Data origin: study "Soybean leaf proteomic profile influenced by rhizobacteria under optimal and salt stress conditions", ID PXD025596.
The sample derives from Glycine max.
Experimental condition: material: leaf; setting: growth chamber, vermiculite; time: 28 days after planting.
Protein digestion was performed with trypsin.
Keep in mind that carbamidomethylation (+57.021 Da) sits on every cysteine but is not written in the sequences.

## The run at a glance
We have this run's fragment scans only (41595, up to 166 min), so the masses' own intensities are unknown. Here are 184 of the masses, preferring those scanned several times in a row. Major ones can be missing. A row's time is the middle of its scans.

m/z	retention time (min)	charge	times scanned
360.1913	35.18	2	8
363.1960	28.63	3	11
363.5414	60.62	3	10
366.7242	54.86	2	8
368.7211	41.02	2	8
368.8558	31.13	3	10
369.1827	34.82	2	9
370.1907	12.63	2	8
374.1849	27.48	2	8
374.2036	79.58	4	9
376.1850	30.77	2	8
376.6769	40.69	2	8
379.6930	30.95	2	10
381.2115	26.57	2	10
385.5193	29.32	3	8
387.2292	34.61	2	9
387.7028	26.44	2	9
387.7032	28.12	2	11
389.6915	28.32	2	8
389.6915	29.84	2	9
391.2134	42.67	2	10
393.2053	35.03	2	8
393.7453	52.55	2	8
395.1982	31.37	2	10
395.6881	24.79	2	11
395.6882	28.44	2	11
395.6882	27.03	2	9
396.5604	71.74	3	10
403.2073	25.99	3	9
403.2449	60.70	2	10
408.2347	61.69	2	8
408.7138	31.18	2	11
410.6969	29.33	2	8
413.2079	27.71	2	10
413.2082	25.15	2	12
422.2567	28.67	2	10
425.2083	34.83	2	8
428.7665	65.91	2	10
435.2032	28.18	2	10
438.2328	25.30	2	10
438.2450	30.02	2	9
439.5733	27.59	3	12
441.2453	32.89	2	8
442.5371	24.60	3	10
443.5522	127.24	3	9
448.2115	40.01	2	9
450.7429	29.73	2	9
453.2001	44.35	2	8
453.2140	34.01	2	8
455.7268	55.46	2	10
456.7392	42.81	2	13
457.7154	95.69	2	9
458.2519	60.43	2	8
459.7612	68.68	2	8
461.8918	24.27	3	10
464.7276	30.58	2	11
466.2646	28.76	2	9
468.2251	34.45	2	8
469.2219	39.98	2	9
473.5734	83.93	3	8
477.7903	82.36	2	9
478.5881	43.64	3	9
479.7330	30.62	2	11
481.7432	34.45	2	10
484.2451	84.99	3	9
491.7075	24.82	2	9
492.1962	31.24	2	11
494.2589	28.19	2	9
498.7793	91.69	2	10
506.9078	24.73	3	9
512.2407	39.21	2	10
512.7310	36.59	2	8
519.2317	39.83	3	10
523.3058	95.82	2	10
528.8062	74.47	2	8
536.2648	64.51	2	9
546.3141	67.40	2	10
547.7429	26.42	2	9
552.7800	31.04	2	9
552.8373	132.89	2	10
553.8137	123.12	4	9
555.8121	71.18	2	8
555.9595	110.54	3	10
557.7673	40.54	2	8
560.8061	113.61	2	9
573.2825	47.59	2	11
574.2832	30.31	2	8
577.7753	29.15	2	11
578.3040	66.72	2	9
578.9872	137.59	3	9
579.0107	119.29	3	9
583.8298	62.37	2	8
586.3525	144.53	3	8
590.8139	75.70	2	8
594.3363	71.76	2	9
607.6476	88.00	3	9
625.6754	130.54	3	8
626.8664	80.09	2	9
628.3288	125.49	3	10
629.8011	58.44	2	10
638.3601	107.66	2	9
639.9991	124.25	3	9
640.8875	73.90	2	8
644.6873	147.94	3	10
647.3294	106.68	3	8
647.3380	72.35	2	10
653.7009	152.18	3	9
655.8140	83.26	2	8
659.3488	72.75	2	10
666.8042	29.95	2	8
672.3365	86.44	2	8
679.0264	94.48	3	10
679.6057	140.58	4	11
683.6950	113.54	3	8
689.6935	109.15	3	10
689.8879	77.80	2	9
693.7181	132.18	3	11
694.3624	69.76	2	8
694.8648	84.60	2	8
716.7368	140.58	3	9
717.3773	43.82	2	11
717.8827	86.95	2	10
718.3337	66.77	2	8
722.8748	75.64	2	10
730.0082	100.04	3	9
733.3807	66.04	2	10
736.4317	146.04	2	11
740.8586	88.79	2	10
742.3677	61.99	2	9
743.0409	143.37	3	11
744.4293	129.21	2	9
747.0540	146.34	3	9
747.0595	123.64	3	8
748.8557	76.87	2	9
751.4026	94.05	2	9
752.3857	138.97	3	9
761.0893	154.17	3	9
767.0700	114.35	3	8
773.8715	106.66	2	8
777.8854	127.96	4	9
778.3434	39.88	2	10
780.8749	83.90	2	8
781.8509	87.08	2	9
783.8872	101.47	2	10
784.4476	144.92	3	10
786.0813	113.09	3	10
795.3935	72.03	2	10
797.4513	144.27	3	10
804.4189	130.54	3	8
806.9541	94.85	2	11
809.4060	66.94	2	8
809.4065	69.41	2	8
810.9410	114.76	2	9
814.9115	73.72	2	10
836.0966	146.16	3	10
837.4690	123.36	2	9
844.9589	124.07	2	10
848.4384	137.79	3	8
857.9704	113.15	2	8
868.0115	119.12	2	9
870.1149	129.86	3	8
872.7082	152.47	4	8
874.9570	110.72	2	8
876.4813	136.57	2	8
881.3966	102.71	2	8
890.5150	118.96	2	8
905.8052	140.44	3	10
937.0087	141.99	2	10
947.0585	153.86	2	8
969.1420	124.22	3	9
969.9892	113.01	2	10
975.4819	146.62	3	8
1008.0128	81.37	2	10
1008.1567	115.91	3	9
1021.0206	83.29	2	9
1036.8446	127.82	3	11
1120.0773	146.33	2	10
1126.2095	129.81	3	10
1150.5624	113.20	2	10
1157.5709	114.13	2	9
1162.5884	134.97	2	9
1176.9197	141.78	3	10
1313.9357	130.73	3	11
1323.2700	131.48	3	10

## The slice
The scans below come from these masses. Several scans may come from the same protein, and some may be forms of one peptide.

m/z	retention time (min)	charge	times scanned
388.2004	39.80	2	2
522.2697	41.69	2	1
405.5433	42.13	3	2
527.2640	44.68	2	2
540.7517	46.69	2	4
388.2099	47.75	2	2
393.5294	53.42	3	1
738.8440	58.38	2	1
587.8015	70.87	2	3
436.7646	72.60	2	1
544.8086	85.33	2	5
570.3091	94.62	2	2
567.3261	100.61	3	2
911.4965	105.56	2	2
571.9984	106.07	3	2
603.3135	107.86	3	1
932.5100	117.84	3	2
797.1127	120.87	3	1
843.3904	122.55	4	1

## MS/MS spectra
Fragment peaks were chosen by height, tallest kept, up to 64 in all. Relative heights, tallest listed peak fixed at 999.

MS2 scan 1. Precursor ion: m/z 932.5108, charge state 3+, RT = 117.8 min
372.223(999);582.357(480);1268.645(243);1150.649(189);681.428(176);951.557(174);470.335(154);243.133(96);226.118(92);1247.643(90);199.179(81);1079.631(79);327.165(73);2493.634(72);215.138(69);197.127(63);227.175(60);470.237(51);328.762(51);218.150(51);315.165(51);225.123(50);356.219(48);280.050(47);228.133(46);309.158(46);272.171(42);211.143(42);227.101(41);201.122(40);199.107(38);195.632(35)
Fragment assignments: {"372.223": "y4", "582.357": "y6", "1150.649": "y12", "681.428": "y7", "951.557": "y10", "226.118": "int(PGA)", "1247.643": "b11", "1079.631": "y11", "327.165": "int(PTQ)", "197.127": "int(VP)", "218.150": "y2", "315.165": "int(QVS)", "228.133": "int(QV)", "309.158": "int(PTQ-H2O)", "211.143": "int(PI)", "201.122": "y2-NH3", "199.107": "int(TP)"}
Hits:
- YDKTPTQVSLNWLVAQGNVVPIPGAK (prob. 90%)

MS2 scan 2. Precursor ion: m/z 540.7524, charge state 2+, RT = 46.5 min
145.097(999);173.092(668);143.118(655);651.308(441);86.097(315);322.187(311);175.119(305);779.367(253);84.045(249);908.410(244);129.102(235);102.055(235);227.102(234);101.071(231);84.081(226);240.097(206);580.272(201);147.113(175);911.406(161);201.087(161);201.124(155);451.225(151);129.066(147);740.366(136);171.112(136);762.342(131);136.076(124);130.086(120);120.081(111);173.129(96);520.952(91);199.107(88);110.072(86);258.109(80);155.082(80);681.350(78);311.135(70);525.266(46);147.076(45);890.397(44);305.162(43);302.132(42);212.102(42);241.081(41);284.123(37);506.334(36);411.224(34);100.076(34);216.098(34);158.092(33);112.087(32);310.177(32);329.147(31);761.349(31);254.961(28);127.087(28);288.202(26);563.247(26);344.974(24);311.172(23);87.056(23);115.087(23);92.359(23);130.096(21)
Fragment assignments: {"145.097": "a2", "173.092": "b2", "651.308": "y5", "322.187": "y2", "175.119": "y1", "779.367": "y6", "84.045": "imm E-H2O", "908.410": "y7", "102.055": "imm E", "101.071": "imm Q", "240.097": "int(EQ-H2O)", "580.272": "y4", "201.087": "int(AE)", "451.225": "y3", "762.342": "y6-NH3", "120.081": "imm F", "258.109": "int(EQ)", "155.082": "b2-H2O", "311.135": "int(AEQ-H2O)", "890.397": "y7-H2O", "305.162": "y2-NH3", "302.132": "b3", "284.123": "b3-H2O", "158.092": "y1-NH3", "112.087": "imm R-NH3", "329.147": "int(AEQ)", "563.247": "y4-NH3"}
Hits:
- TAEQAEEFR (prob. 99%)

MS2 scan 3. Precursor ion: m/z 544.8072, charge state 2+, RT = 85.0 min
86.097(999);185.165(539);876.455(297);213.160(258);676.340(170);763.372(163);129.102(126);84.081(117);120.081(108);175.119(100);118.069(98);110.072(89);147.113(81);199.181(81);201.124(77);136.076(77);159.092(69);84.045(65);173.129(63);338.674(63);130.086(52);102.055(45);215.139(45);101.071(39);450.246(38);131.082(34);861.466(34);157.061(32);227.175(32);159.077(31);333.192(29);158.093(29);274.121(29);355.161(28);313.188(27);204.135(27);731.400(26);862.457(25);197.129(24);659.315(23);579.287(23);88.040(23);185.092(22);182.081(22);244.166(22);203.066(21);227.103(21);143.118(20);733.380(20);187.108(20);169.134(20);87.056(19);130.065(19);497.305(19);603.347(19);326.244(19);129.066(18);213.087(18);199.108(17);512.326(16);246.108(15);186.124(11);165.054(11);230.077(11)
Fragment assignments: {"86.097": "imm L/I", "185.165": "a2", "876.455": "y7", "213.160": "b2", "676.340": "y5", "763.372": "y6", "120.081": "imm F", "175.119": "y1", "199.181": "int(IL-CO)", "201.124": "int(LS)", "84.045": "imm E-H2O", "173.129": "int(LS-CO)", "338.674": "y5++", "102.055": "imm E", "101.071": "imm Q", "450.246": "y3", "227.175": "int(IL)", "158.093": "y1-NH3", "355.161": "int(PEQ)", "659.315": "y5-NH3", "579.287": "y4", "185.092": "int(SP)", "227.103": "int(PE)", "326.244": "b3", "199.108": "int(PE-CO)"}
Hits:
- VILSPEQFR (prob. 99%)

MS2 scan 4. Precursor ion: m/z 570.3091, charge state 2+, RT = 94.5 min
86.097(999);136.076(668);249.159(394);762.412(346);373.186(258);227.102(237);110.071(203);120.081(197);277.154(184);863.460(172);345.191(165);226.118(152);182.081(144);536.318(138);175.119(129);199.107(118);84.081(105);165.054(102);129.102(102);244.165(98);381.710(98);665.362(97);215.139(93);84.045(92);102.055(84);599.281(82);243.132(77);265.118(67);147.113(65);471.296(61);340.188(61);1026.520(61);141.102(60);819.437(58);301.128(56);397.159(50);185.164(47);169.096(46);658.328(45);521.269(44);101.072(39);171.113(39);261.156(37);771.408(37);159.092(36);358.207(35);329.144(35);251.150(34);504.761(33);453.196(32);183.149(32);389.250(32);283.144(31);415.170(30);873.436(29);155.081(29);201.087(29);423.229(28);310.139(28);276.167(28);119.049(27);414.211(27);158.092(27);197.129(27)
Fragment assignments: {"86.097": "imm L/I", "136.076": "imm Y", "249.159": "a2", "762.412": "y6", "227.102": "int(PE)", "120.081": "imm F", "277.154": "b2", "863.460": "y7", "536.318": "y4", "175.119": "y1", "199.107": "int(TP)", "381.710": "y6++", "665.362": "y5", "215.139": "int(LT)", "84.045": "imm E-H2O", "102.055": "imm E", "265.118": "int(YT)", "1026.520": "y8", "171.113": "int(TP-CO)", "504.761": "y8-H2O++", "389.250": "y3", "423.229": "y7-H2O++", "276.167": "y2", "158.092": "y1-NH3", "197.129": "int(LT-H2O)"}
Hits:
- IYTPEFLTR (prob. 99%)

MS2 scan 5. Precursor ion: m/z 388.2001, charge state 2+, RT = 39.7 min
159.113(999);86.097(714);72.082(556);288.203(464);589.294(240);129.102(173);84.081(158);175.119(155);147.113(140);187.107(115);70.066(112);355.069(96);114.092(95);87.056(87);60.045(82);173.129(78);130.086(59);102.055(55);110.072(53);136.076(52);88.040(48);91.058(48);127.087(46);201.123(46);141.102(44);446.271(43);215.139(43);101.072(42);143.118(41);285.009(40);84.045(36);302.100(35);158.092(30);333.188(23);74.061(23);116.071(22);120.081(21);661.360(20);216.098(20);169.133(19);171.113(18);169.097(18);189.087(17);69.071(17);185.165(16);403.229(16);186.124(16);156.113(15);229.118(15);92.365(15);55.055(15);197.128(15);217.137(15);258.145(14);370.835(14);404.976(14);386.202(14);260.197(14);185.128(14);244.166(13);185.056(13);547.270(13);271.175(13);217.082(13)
Fragment assignments: {"159.113": "a2", "86.097": "imm L/I", "72.082": "imm V", "288.203": "y2", "589.294": "y5", "175.119": "y1", "187.107": "b2", "60.045": "a1", "102.055": "imm E", "88.040": "imm D", "201.123": "int(DI-CO)", "84.045": "imm E-H2O", "302.100": "int(GED)", "158.092": "y1-NH3", "169.097": "b2-H2O", "403.229": "y3", "229.118": "int(DI)", "386.202": "y3-NH3", "271.175": "y2-NH3"}
Hits:
- SVGEDIR (prob. 85%)
- other (prob. 15%)

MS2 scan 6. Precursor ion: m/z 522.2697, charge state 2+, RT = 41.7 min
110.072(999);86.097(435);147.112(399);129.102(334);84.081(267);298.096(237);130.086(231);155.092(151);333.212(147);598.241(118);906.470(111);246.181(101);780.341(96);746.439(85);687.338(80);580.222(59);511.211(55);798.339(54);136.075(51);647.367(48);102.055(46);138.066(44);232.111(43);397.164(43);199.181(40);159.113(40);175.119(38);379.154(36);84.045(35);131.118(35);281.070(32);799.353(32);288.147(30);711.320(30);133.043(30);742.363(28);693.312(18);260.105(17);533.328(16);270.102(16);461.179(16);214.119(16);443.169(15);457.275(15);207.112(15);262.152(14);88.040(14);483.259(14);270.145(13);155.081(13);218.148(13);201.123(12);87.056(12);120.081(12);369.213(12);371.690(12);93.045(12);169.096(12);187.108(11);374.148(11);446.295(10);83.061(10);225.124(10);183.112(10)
Fragment assignments: {"110.072": "imm H", "86.097": "imm L/I", "147.112": "y1", "129.102": "y1-H2O", "84.081": "imm K-NH3", "298.096": "b2", "130.086": "y1-NH3", "333.212": "y3", "598.241": "b5", "906.470": "y8", "246.181": "y2", "780.341": "b7-H2O", "746.439": "y7", "511.211": "b4", "647.367": "y6", "232.111": "int(CV-CO)", "397.164": "b3", "159.113": "int(SV-CO)", "379.154": "b3-H2O", "711.320": "b6", "133.043": "imm C(cam)", "693.312": "b6-H2O", "260.105": "int(CV)", "533.328": "y5", "270.102": "a2", "461.179": "int(CVNS)", "214.119": "int(VN)", "201.123": "int(SI)", "87.056": "imm N", "169.096": "int(SV-H2O)", "187.108": "int(SV)", "374.148": "int(CVN)", "446.295": "y4", "183.112": "int(SI-H2O)"}
Hits:
- HCVNSISVK (prob. 99%)

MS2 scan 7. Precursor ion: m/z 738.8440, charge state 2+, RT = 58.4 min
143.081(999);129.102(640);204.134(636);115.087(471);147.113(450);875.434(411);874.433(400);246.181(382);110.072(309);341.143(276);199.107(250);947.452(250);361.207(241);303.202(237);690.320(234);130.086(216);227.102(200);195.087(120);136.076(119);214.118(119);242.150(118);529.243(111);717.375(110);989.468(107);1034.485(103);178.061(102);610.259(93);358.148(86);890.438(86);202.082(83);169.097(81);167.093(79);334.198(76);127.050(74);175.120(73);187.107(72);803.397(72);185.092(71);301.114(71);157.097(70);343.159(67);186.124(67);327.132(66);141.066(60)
Fragment assignments: {"143.081": "b2", "129.102": "y1-H2O", "115.087": "a2", "147.113": "y1", "246.181": "y2", "947.452": "y9", "361.207": "y3", "690.320": "y6", "130.086": "y1-NH3", "214.118": "b3", "1034.485": "y10", "890.438": "y8", "202.082": "int(NS)", "301.114": "int(ADN)", "186.124": "a3"}
Hits:
- AAADNSGSIDDVDVK (prob. 99%)

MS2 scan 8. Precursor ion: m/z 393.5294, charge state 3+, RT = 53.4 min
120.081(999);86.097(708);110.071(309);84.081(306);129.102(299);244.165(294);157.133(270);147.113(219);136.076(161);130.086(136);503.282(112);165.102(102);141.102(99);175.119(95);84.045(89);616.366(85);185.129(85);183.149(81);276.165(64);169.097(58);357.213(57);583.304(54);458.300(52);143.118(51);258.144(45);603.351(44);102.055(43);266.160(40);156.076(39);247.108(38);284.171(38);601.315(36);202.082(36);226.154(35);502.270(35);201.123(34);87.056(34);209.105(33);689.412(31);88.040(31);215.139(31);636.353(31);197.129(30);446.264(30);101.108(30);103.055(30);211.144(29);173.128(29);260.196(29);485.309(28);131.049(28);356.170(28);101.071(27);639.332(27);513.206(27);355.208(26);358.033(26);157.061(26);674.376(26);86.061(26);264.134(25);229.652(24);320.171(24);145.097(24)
Fragment assignments: {"120.081": "imm F", "110.071": "imm H", "84.081": "imm K-NH3", "129.102": "y1-H2O", "147.113": "y1", "136.076": "imm Y", "130.086": "y1-NH3", "84.045": "imm Q-NH3", "266.160": "y2-H2O", "284.171": "y2", "101.108": "imm K", "356.170": "int(HFA)", "101.071": "imm Q", "639.332": "y5", "355.208": "y3", "320.171": "y5++"}
Hits:
- FQYTHFAHK (prob. 99%)

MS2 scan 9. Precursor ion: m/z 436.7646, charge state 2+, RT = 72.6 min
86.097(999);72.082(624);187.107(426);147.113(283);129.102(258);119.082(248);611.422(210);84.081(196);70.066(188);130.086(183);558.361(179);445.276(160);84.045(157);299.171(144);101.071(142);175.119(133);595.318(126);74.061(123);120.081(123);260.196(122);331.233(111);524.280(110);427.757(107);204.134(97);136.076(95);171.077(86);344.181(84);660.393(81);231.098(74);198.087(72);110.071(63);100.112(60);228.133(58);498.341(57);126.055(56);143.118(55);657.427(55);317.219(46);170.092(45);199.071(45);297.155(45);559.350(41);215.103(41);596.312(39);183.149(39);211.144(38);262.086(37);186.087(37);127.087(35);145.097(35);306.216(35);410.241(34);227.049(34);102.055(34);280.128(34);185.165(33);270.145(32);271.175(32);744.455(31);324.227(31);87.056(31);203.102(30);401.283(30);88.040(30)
Fragment assignments: {"86.097": "imm L/I", "72.082": "imm V", "187.107": "int(SV)", "147.113": "y1", "129.102": "y1-H2O", "84.081": "imm K-NH3", "130.086": "y1-NH3", "558.361": "y5", "445.276": "y4", "84.045": "imm Q-NH3", "299.171": "int(LNA)", "101.071": "a1", "595.318": "b6-H2O", "260.196": "y2", "331.233": "y3", "524.280": "b5-H2O", "427.757": "p-H2O++", "198.087": "b2-H2O", "228.133": "int(LN)", "657.427": "y6", "199.071": "b2-NH3", "297.155": "b3-H2O", "186.087": "int(NA)", "410.241": "b4-H2O", "744.455": "y7", "87.056": "imm N"}
Hits:
- QSVLNALK (prob. 99%)

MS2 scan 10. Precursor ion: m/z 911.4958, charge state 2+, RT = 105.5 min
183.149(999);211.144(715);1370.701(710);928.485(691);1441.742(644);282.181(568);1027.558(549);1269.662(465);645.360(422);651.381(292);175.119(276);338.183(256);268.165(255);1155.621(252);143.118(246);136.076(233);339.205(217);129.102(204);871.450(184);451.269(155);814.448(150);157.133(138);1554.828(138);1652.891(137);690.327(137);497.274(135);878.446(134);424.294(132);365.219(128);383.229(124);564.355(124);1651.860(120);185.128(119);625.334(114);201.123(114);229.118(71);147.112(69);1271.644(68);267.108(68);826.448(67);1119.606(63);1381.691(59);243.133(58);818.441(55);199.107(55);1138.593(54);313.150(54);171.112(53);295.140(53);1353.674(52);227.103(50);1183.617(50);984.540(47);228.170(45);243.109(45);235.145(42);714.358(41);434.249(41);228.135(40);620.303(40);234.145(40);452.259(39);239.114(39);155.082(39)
Fragment assignments: {"183.149": "int(IP-CO)", "211.144": "int(IP)", "1370.701": "y11", "928.485": "y7", "1441.742": "y12", "282.181": "int(PLA)", "1027.558": "y8", "1269.662": "y10", "651.381": "y5", "175.119": "y1", "338.183": "y2", "268.165": "b3", "1155.621": "y9", "143.118": "a2", "136.076": "imm Y", "451.269": "y3", "814.448": "y6", "157.133": "int(LA-CO)", "1554.828": "y13", "497.274": "int(PLATN)", "383.229": "int(PLAT)", "564.355": "y4", "1651.860": "y14", "185.128": "int(LA)", "625.334": "int(PLATNQ)", "201.123": "int(SL)", "826.448": "y14++", "1138.593": "y9-NH3", "171.112": "b2", "1353.674": "y11-NH3", "243.109": "int(NQ)", "228.135": "int(QV)"}
Hits:
- GIPLATNQVNYSLIYR (prob. 99%)

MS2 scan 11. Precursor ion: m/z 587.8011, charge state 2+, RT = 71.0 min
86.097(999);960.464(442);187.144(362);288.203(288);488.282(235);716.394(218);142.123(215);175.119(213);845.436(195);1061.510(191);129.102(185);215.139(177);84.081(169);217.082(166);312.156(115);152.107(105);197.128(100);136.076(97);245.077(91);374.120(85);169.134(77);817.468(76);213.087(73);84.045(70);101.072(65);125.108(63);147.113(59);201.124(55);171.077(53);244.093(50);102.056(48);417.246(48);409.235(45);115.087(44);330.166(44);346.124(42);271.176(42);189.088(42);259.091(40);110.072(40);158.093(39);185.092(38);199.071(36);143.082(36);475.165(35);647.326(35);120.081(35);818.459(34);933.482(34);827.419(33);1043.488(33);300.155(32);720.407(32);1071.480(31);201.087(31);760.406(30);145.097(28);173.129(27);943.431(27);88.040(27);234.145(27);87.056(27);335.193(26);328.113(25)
Fragment assignments: {"86.097": "imm L/I", "960.464": "y8", "187.144": "a2", "288.203": "y2", "488.282": "y4", "716.394": "y6", "175.119": "y1", "845.436": "y7", "1061.510": "y9", "215.139": "b2", "217.082": "int(TD)", "312.156": "b3-H2O", "197.128": "b2-H2O", "245.077": "int(DE)", "374.120": "int(DEE)", "84.045": "imm E-H2O", "102.056": "imm E", "417.246": "y3", "330.166": "b3", "346.124": "int(TDE)", "271.176": "y2-NH3", "189.088": "int(TD-CO)", "259.091": "int(EE)", "158.093": "y1-NH3", "199.071": "int(TD-H2O)", "475.165": "int(TDEE)", "827.419": "y7-H2O", "300.155": "int(EVA)", "201.087": "int(AE)", "943.431": "y8-NH3", "88.040": "imm D", "328.113": "int(TDE-H2O)"}
Hits:
- LTDEEVAELR (prob. 99%)

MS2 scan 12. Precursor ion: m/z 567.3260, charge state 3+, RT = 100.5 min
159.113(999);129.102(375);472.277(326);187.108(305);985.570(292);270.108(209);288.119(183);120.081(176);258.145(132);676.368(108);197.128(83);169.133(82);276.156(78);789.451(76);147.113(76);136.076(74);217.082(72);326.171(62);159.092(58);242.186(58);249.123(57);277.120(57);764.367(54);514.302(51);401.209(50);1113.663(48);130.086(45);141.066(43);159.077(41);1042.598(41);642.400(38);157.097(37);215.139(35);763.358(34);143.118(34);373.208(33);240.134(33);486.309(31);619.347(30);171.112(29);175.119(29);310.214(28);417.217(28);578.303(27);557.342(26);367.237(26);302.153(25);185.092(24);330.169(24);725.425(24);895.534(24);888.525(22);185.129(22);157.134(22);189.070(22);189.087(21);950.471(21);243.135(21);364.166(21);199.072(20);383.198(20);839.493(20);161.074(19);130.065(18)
Fragment assignments: {"159.113": "a2", "129.102": "y1-H2O", "472.277": "y4", "187.108": "b2", "985.570": "y9", "270.108": "int(ASE-H2O)", "288.119": "int(ASE)", "120.081": "imm F", "258.145": "b3", "676.368": "y6", "197.128": "int(PV)", "169.133": "int(PV-CO)", "276.156": "y2", "789.451": "y7", "147.113": "y1", "217.082": "int(SE)", "326.171": "int(PVE)", "242.186": "int(IK)", "514.302": "int(PVIGF)", "1113.663": "y10", "130.086": "y1-NH3", "141.066": "int(AS-H2O)", "159.077": "int(AS)", "215.139": "int(EI-CO)", "143.118": "int(VA-CO)", "240.134": "b3-H2O", "619.347": "y5", "171.112": "int(VA)", "310.214": "int(PVI)", "557.342": "y10++", "367.237": "int(PVIG)", "302.153": "int(GFP)", "330.169": "int(SEI)", "888.525": "y8", "189.087": "int(SE-CO)", "243.135": "int(EI)", "199.072": "int(SE-H2O)"}
Hits:
- SVASEIKPVIGFPVEK (prob. 99%)

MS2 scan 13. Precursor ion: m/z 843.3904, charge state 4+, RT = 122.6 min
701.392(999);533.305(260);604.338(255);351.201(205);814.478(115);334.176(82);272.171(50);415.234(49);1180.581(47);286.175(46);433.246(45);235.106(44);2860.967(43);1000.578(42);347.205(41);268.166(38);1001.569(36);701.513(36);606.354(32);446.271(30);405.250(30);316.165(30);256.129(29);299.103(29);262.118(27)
Fragment assignments: {"701.392": "y6", "604.338": "y5", "351.201": "y6++", "814.478": "y7"}
Hits:
- ILMTGKWNESM(+15.99)SYQPCDSEGEPLPNTELK (prob. 30%)
- ILM(+15.99)TGKWNESMSYQPCDSEGEPLPNTELK (prob. 30%)
- other (prob. 40%)
The site of the modification is ambiguous.

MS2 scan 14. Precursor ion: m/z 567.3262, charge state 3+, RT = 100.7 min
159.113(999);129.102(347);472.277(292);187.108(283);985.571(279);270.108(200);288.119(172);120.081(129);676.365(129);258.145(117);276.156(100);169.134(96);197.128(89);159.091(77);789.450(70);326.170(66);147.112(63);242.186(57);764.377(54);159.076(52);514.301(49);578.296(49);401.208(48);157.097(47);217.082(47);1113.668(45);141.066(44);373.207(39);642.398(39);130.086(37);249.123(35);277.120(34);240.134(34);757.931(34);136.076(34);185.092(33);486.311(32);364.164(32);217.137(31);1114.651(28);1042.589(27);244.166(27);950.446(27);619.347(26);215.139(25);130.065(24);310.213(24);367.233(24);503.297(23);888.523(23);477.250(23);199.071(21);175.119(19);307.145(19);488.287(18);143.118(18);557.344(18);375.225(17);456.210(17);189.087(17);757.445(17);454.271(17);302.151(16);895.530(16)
Same precursor as scan 12 and at about the same time. The peaks in common include scan 12's y2, y4, y5, y6, y7, y8, y9 and y10.
Fragment assignments: {"159.113": "a2", "129.102": "y1-H2O", "472.277": "y4", "187.108": "b2", "985.571": "y9", "270.108": "int(ASE-H2O)", "288.119": "int(ASE)", "120.081": "imm F", "676.365": "y6", "258.145": "b3", "276.156": "y2", "169.134": "int(PV-CO)", "197.128": "int(PV)", "789.450": "y7", "326.170": "int(PVE)", "147.112": "y1", "242.186": "int(IK)", "159.076": "int(AS)", "514.301": "int(PVIGF)", "217.082": "int(SE)", "1113.668": "y10", "141.066": "int(AS-H2O)", "130.086": "y1-NH3", "240.134": "b3-H2O", "619.347": "y5", "310.213": "int(PVI)", "367.233": "int(PVIG)", "888.523": "y8", "199.071": "int(SE-H2O)", "375.225": "y3", "456.210": "b5-H2O", "189.087": "int(SE-CO)", "454.271": "y4-H2O", "302.151": "int(GFP)"}
Hits:
- SVASEIKPVIGFPVEK (prob. 99%)

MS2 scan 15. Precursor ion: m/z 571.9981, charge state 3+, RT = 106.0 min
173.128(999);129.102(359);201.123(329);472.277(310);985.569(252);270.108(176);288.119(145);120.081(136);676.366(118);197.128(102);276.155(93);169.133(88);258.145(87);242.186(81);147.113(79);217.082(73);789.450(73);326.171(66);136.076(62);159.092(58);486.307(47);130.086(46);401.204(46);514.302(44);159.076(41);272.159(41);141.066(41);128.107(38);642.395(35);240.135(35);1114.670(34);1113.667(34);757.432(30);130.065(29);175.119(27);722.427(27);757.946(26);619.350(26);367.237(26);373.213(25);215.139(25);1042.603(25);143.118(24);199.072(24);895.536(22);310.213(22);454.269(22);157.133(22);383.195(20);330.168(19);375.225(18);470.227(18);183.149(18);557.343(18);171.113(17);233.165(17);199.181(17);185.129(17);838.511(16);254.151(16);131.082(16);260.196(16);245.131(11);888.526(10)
Fragment assignments: {"173.128": "a2", "129.102": "y1-H2O", "201.123": "b2", "472.277": "y4", "985.569": "y9", "270.108": "int(ASE-H2O)", "288.119": "int(ASE)", "120.081": "imm F", "676.366": "y6", "197.128": "int(PV)", "276.155": "y2", "169.133": "int(PV-CO)", "258.145": "y2-H2O", "242.186": "int(IK)", "147.113": "y1", "217.082": "int(SE)", "789.450": "y7", "326.171": "int(PVE)", "130.086": "y1-NH3", "401.204": "int(LASE)", "514.302": "int(PVIGF)", "159.076": "int(AS)", "272.159": "b3", "141.066": "int(AS-H2O)", "1114.670": "y10 iso1", "1113.667": "y10", "757.432": "y14++", "619.350": "y5", "367.237": "int(PVIG)", "143.118": "int(IG-CO)", "199.072": "int(SE-H2O)", "310.213": "int(PVI)", "454.269": "y4-H2O", "157.133": "int(LA-CO)", "330.168": "int(SEI)", "375.225": "y3", "470.227": "b5-H2O", "557.343": "y10++", "171.113": "int(IG)", "185.129": "int(LA)", "254.151": "b3-H2O", "131.082": "int(AS-CO)", "245.131": "int(FP)", "888.526": "y8"}
Hits:
- SLASEIKPVIGFPVEK (prob. 98%)

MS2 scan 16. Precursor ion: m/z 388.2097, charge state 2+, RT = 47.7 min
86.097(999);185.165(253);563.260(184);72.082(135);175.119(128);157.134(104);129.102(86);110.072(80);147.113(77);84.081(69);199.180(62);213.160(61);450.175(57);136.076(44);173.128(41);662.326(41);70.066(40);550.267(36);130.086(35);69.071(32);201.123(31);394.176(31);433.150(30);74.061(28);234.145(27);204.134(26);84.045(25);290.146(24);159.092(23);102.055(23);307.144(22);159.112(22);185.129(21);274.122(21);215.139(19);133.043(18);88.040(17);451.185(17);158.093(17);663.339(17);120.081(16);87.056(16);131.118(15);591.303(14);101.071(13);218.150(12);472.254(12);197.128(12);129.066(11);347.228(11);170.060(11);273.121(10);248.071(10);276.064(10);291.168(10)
Fragment assignments: {"86.097": "imm L/I", "157.134": "a2", "129.102": "y1-H2O", "147.113": "y1", "84.081": "imm K-NH3", "662.326": "y7", "130.086": "y1-NH3", "201.123": "y2-NH3", "185.129": "b2", "274.122": "int(AMA)", "87.056": "imm N", "591.303": "y6", "101.071": "int(GA-CO)", "218.150": "y2", "129.066": "int(GA)"}
Hits:
- IANGAMAK (prob. 35%)
- IANVACK (prob. 10%)
- other (prob. 55%)
Another sequence also explains some of the peaks.

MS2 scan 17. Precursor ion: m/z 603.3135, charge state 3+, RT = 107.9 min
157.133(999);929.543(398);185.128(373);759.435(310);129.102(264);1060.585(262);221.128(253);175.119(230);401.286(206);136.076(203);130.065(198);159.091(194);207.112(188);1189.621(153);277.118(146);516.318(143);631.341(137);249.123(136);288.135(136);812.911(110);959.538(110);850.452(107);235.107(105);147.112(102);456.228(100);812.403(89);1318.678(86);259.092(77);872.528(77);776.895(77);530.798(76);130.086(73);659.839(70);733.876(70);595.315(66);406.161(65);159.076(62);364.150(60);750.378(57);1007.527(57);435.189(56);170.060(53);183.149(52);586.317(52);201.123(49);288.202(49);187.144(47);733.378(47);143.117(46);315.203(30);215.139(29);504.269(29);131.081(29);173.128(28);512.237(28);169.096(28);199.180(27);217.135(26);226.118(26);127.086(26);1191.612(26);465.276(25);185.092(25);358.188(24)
Fragment assignments: {"157.133": "a2", "929.543": "y8", "185.128": "b2", "759.435": "y6", "1060.585": "y9", "175.119": "y1", "401.286": "y3", "207.112": "int(SF-CO)", "1189.621": "y10", "277.118": "int(FE)", "516.318": "y4", "631.341": "y5", "249.123": "int(FE-CO)", "812.911": "y14++ iso1", "235.107": "int(SF)", "812.403": "y14++", "1318.678": "y11", "259.092": "int(EE)", "872.528": "y7", "776.895": "y13++", "530.798": "y9++", "659.839": "y11++", "733.876": "y12++ iso1", "595.315": "y10++", "406.161": "int(FEE)", "159.076": "int(AS)", "364.150": "int(SFE)", "435.189": "int(ASFE)", "586.317": "y10-H2O++", "288.202": "y2", "733.378": "y12++", "131.081": "int(AS-CO)", "465.276": "y8++"}
Hits:
- AIASFEEMGIKDDLLR (prob. 99%)

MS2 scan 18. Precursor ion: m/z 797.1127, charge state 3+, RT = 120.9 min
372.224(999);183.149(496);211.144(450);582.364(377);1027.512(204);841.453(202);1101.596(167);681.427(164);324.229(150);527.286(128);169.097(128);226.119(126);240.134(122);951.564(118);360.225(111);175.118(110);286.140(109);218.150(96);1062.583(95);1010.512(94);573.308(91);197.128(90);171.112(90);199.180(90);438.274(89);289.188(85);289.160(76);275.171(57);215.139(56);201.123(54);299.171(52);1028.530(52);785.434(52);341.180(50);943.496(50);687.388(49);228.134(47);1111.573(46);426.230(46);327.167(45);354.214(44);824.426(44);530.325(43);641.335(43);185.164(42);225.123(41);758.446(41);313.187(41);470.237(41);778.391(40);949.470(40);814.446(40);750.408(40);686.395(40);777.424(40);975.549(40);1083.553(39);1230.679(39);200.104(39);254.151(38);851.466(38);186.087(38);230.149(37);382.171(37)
Against scan 1, the neutral mass is about 406.19 Da lighter. Recurring here: that scan's y2, y4, y6, y7 and y10. Shifted by that mass: that scan's b11 to 841.453 (b8 here).
Fragment assignments: {"372.224": "y4", "183.149": "int(PI-CO)", "211.144": "int(PI)", "582.364": "y6", "1027.512": "b9", "841.453": "b8", "681.427": "y7", "527.286": "b5", "226.119": "int(PGA)", "951.564": "y10", "218.150": "y2", "1062.583": "y11-NH3", "1010.512": "b9-NH3", "197.128": "int(VP)", "171.112": "a2", "275.171": "y3", "201.123": "y2-NH3", "299.171": "int(VAQ)", "228.134": "int(QV)", "327.167": "int(PTQ)", "354.214": "y4-H2O", "824.426": "b8-NH3", "313.187": "int(NVV)", "200.104": "int(AQ)", "186.087": "int(QG)"}
Hits:
- TPTQVSLNWLVAQGNVVPIPGAK (prob. 90%)

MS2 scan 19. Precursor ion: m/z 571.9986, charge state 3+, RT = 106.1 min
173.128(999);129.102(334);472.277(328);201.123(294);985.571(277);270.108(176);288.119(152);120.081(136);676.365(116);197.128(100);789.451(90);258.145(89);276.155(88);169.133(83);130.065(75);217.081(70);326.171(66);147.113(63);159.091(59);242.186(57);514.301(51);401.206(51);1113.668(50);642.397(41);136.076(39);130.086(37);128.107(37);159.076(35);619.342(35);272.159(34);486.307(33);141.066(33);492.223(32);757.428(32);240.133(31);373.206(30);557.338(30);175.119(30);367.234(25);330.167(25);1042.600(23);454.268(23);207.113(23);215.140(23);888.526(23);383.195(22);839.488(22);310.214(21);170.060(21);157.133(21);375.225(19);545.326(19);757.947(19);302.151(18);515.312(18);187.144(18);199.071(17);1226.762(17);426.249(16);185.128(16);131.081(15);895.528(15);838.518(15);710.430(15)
The same precursor as scan 15 and at about the same time. The peaks in common include that scan's y5, y6, y7, y8, y9, y10, y10++ and y14++.
Fragment assignments: {"173.128": "a2", "129.102": "y1-H2O", "472.277": "y4", "201.123": "b2", "985.571": "y9", "270.108": "int(ASE-H2O)", "288.119": "int(ASE)", "120.081": "imm F", "676.365": "y6", "197.128": "int(PV)", "789.451": "y7", "258.145": "y2-H2O", "276.155": "y2", "169.133": "int(PV-CO)", "217.081": "int(SE)", "326.171": "int(PVE)", "147.113": "y1", "242.186": "int(IK)", "514.301": "int(PVIGF)", "401.206": "int(LASE)", "1113.668": "y10", "130.086": "y1-NH3", "159.076": "int(AS)", "619.342": "y5", "272.159": "b3", "141.066": "int(AS-H2O)", "757.428": "y14++", "557.338": "y10++", "367.234": "int(PVIG)", "330.167": "int(SEI)", "454.268": "y4-H2O", "888.526": "y8", "310.214": "int(PVI)", "157.133": "int(LA-CO)", "375.225": "y3", "302.151": "int(GFP)", "199.071": "int(SE-H2O)", "1226.762": "y11", "185.128": "int(LA)", "131.081": "int(AS-CO)"}
Hits:
- SLASEIKPVIGFPVEK (prob. 98%)

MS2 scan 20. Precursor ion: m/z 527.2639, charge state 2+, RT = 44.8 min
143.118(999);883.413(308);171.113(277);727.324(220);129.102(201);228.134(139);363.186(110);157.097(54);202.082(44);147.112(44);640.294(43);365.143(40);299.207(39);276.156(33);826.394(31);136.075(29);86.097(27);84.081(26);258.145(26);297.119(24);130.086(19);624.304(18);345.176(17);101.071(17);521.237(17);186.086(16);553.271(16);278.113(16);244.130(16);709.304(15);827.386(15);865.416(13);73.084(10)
Fragment assignments: {"143.118": "a2", "883.413": "y8", "171.113": "b2", "727.324": "y6", "129.102": "y1-H2O", "228.134": "b3", "363.186": "y3", "157.097": "int(VG)", "202.082": "int(SN)", "147.112": "y1", "640.294": "y5", "365.143": "int(SNY)", "276.156": "y2", "826.394": "y7", "136.075": "imm Y", "84.081": "imm K-NH3", "258.145": "y2-H2O", "130.086": "y1-NH3", "345.176": "y3-H2O", "278.113": "int(NY)", "244.130": "int(GVS)"}
Hits:
- AVGVSNYSEK (prob. 99%)

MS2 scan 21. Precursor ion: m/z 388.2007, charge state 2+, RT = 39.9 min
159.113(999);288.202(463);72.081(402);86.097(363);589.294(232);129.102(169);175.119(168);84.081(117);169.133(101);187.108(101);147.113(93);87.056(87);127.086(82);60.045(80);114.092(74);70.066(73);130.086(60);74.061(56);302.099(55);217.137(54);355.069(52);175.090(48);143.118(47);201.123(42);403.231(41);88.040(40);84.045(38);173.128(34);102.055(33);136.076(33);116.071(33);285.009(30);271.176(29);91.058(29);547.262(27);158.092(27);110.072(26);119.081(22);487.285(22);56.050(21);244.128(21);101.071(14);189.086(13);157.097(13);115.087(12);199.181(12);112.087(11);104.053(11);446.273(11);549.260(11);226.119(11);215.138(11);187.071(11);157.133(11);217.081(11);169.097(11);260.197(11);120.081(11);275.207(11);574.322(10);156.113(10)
The same precursor as scan 5 and at about the same time. Shared peaks include scan 5's b2, y1, y2, y3 and y5.
Fragment assignments: {"159.113": "a2", "288.202": "y2", "72.081": "imm V", "86.097": "imm L/I", "589.294": "y5", "129.102": "int(VG-CO)", "175.119": "y1", "187.108": "b2", "60.045": "a1", "302.099": "int(GED)", "403.231": "y3", "88.040": "imm D", "84.045": "imm E-H2O", "102.055": "imm E", "271.176": "y2-NH3", "158.092": "y1-NH3", "244.128": "b3", "157.097": "int(VG)", "112.087": "imm R-NH3", "226.119": "b3-H2O", "187.071": "int(GE)", "169.097": "b2-H2O"}
Hits:
- SVGEDIR (prob. 95%)

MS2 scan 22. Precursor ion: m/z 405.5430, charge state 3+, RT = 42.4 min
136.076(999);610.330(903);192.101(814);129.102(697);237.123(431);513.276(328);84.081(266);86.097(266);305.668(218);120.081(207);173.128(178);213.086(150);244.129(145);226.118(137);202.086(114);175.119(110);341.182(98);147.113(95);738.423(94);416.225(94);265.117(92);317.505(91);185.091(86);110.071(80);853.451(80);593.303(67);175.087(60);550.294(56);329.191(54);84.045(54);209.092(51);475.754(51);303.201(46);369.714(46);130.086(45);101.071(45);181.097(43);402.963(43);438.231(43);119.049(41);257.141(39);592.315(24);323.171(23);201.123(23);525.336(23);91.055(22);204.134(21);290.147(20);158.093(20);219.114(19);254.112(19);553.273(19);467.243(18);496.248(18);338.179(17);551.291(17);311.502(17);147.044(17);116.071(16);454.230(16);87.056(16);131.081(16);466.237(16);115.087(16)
Fragment assignments: {"136.076": "imm Y", "610.330": "y6", "237.123": "a2", "513.276": "y5", "84.081": "imm K-NH3", "305.668": "y6++", "213.086": "int(PD)", "244.129": "int(DK)", "175.119": "y1", "341.182": "int(PDK)", "738.423": "y7", "416.225": "y4", "265.117": "b2", "317.505": "y9+++", "185.091": "int(PS)", "853.451": "y8", "593.303": "y6-NH3", "329.191": "y3", "475.754": "y9++", "369.714": "y7++", "438.231": "int(PDKP)", "257.141": "y5++", "592.315": "y6-H2O", "158.093": "y1-NH3", "467.243": "y9-NH3++", "496.248": "y5-NH3"}
Hits:
- YTPDKPPSGPR (prob. 99%)

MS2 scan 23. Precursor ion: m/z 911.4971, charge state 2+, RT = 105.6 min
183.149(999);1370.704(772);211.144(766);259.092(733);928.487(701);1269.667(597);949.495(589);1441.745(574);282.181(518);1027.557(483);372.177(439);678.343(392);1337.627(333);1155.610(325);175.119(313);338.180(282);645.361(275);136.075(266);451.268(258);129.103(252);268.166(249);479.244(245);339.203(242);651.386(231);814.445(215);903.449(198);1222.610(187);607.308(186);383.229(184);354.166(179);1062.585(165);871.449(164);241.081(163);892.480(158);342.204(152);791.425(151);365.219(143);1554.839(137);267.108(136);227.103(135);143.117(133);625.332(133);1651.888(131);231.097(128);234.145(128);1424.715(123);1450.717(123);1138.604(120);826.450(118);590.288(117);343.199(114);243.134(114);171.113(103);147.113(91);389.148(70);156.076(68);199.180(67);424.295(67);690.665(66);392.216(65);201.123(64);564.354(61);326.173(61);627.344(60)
The same precursor as scan 10 and at about the same time. The peaks in common include scan 10's y8, y9, y10, y11, y12, y13, y14 and y14++.
Fragment assignments: {"1370.704": "y11", "928.487": "y7", "1269.667": "y10", "1441.745": "y12", "282.181": "int(PLA)", "1027.557": "y8", "1155.610": "y9", "175.119": "y1", "338.180": "y2", "136.075": "imm Y", "451.268": "y3", "268.166": "b3", "651.386": "y5", "814.445": "y6", "383.229": "int(PLAT)", "1554.839": "y13", "143.117": "a2", "625.332": "int(PLATNQ)", "1651.888": "y14", "1424.715": "y12-NH3", "1138.604": "y9-NH3", "826.450": "y14++", "171.113": "b2", "564.354": "y4"}
Hits:
- GIPLATNQVNYSLIYR (prob. 99%)

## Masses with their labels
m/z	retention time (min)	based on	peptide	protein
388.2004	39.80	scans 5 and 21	SVGEDIR	RNA helicase (I1L171)
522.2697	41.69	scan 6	HCVNSISVK	Peptide-methionine (R)-S-oxide reductase (C6SXW1)
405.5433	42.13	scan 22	YTPDKPPSGPR	NADP-dependent oxidoreductase domain-containing protein (K7MRE8)
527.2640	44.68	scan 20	AVGVSNYSEK	NADP-dependent oxidoreductase domain-containing protein (K7MRE8)
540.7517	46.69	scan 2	TAEQAEEFR	NADP-dependent oxidoreductase domain-containing protein (K7MRE8)
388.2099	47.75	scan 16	IANGAMAK (only a guess)	-
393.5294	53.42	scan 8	FQYTHFAHK	Oxysterol-binding protein (C6THD1)
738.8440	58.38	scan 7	AAADNSGSIDDVDVK	Oxysterol-binding protein (C6THD1)
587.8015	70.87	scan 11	LTDEEVAELR	NADP-dependent oxidoreductase domain-containing protein (K7MRE8)
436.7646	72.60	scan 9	QSVLNALK	NADP-dependent oxidoreductase domain-containing protein (K7MRE8)
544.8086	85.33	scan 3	VILSPEQFR	Peptide-methionine (R)-S-oxide reductase (C6SXW1)
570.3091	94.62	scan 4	IYTPEFLTR	a variant or close relative of NADP-dependent oxidoreductase domain-containing protein (K7MRE8)
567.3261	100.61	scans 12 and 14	SVASEIKPVIGFPVEK	NADP-dependent oxidoreductase domain-containing protein (K7MRE8)
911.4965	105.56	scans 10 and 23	GIPLATNQVNYSLIYR	NADP-dependent oxidoreductase domain-containing protein (K7MRE8)
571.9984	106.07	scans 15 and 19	SLASEIKPVIGFPVEK	a variant or close relative of NADP-dependent oxidoreductase domain-containing protein (K7MRE8)
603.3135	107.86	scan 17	AIASFEEMGIKDDLLR	RNA helicase (I1L171)
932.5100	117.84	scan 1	YDKTPTQVSLNWLVAQGNVVPIPGAK	NADP-dependent oxidoreductase domain-containing protein (K7MRE8)
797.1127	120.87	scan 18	TPTQVSLNWLVAQGNVVPIPGAK	NADP-dependent oxidoreductase domain-containing protein (K7MRE8)
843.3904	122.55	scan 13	ILMTGKWNESM(+15.99)SYQPCDSEGEPLPNTELK (only a guess)	Oxysterol-binding protein (C6THD1), if the peptide is right

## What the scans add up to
- Scans 1, 2, 4, 9, 10, 11, 12, 14, 15, 18, 19, 20, 22 and 23: 11 peptides of NADP-dependent oxidoreductase domain-containing protein (LOC100783464, K7MRE8) or of its close relatives.
- Scans 3 and 6: 2 peptides of Peptide-methionine (R)-S-oxide reductase (LOC100499893, C6SXW1). These scans cover residues 16-24 and 120-128 of its 138 residues.
- Scans 5, 17 and 21: 2 peptides of RNA helicase (LOC100800020, I1L171). These scans cover residues 32-47 and 141-147 of its 407 residues.
- Scans 7 and 8: 2 peptides of Oxysterol-binding protein (LOC100808070, C6THD1). These scans cover residues 322-330 and 421-435 of its 450 residues. Scan 13 may belong here too.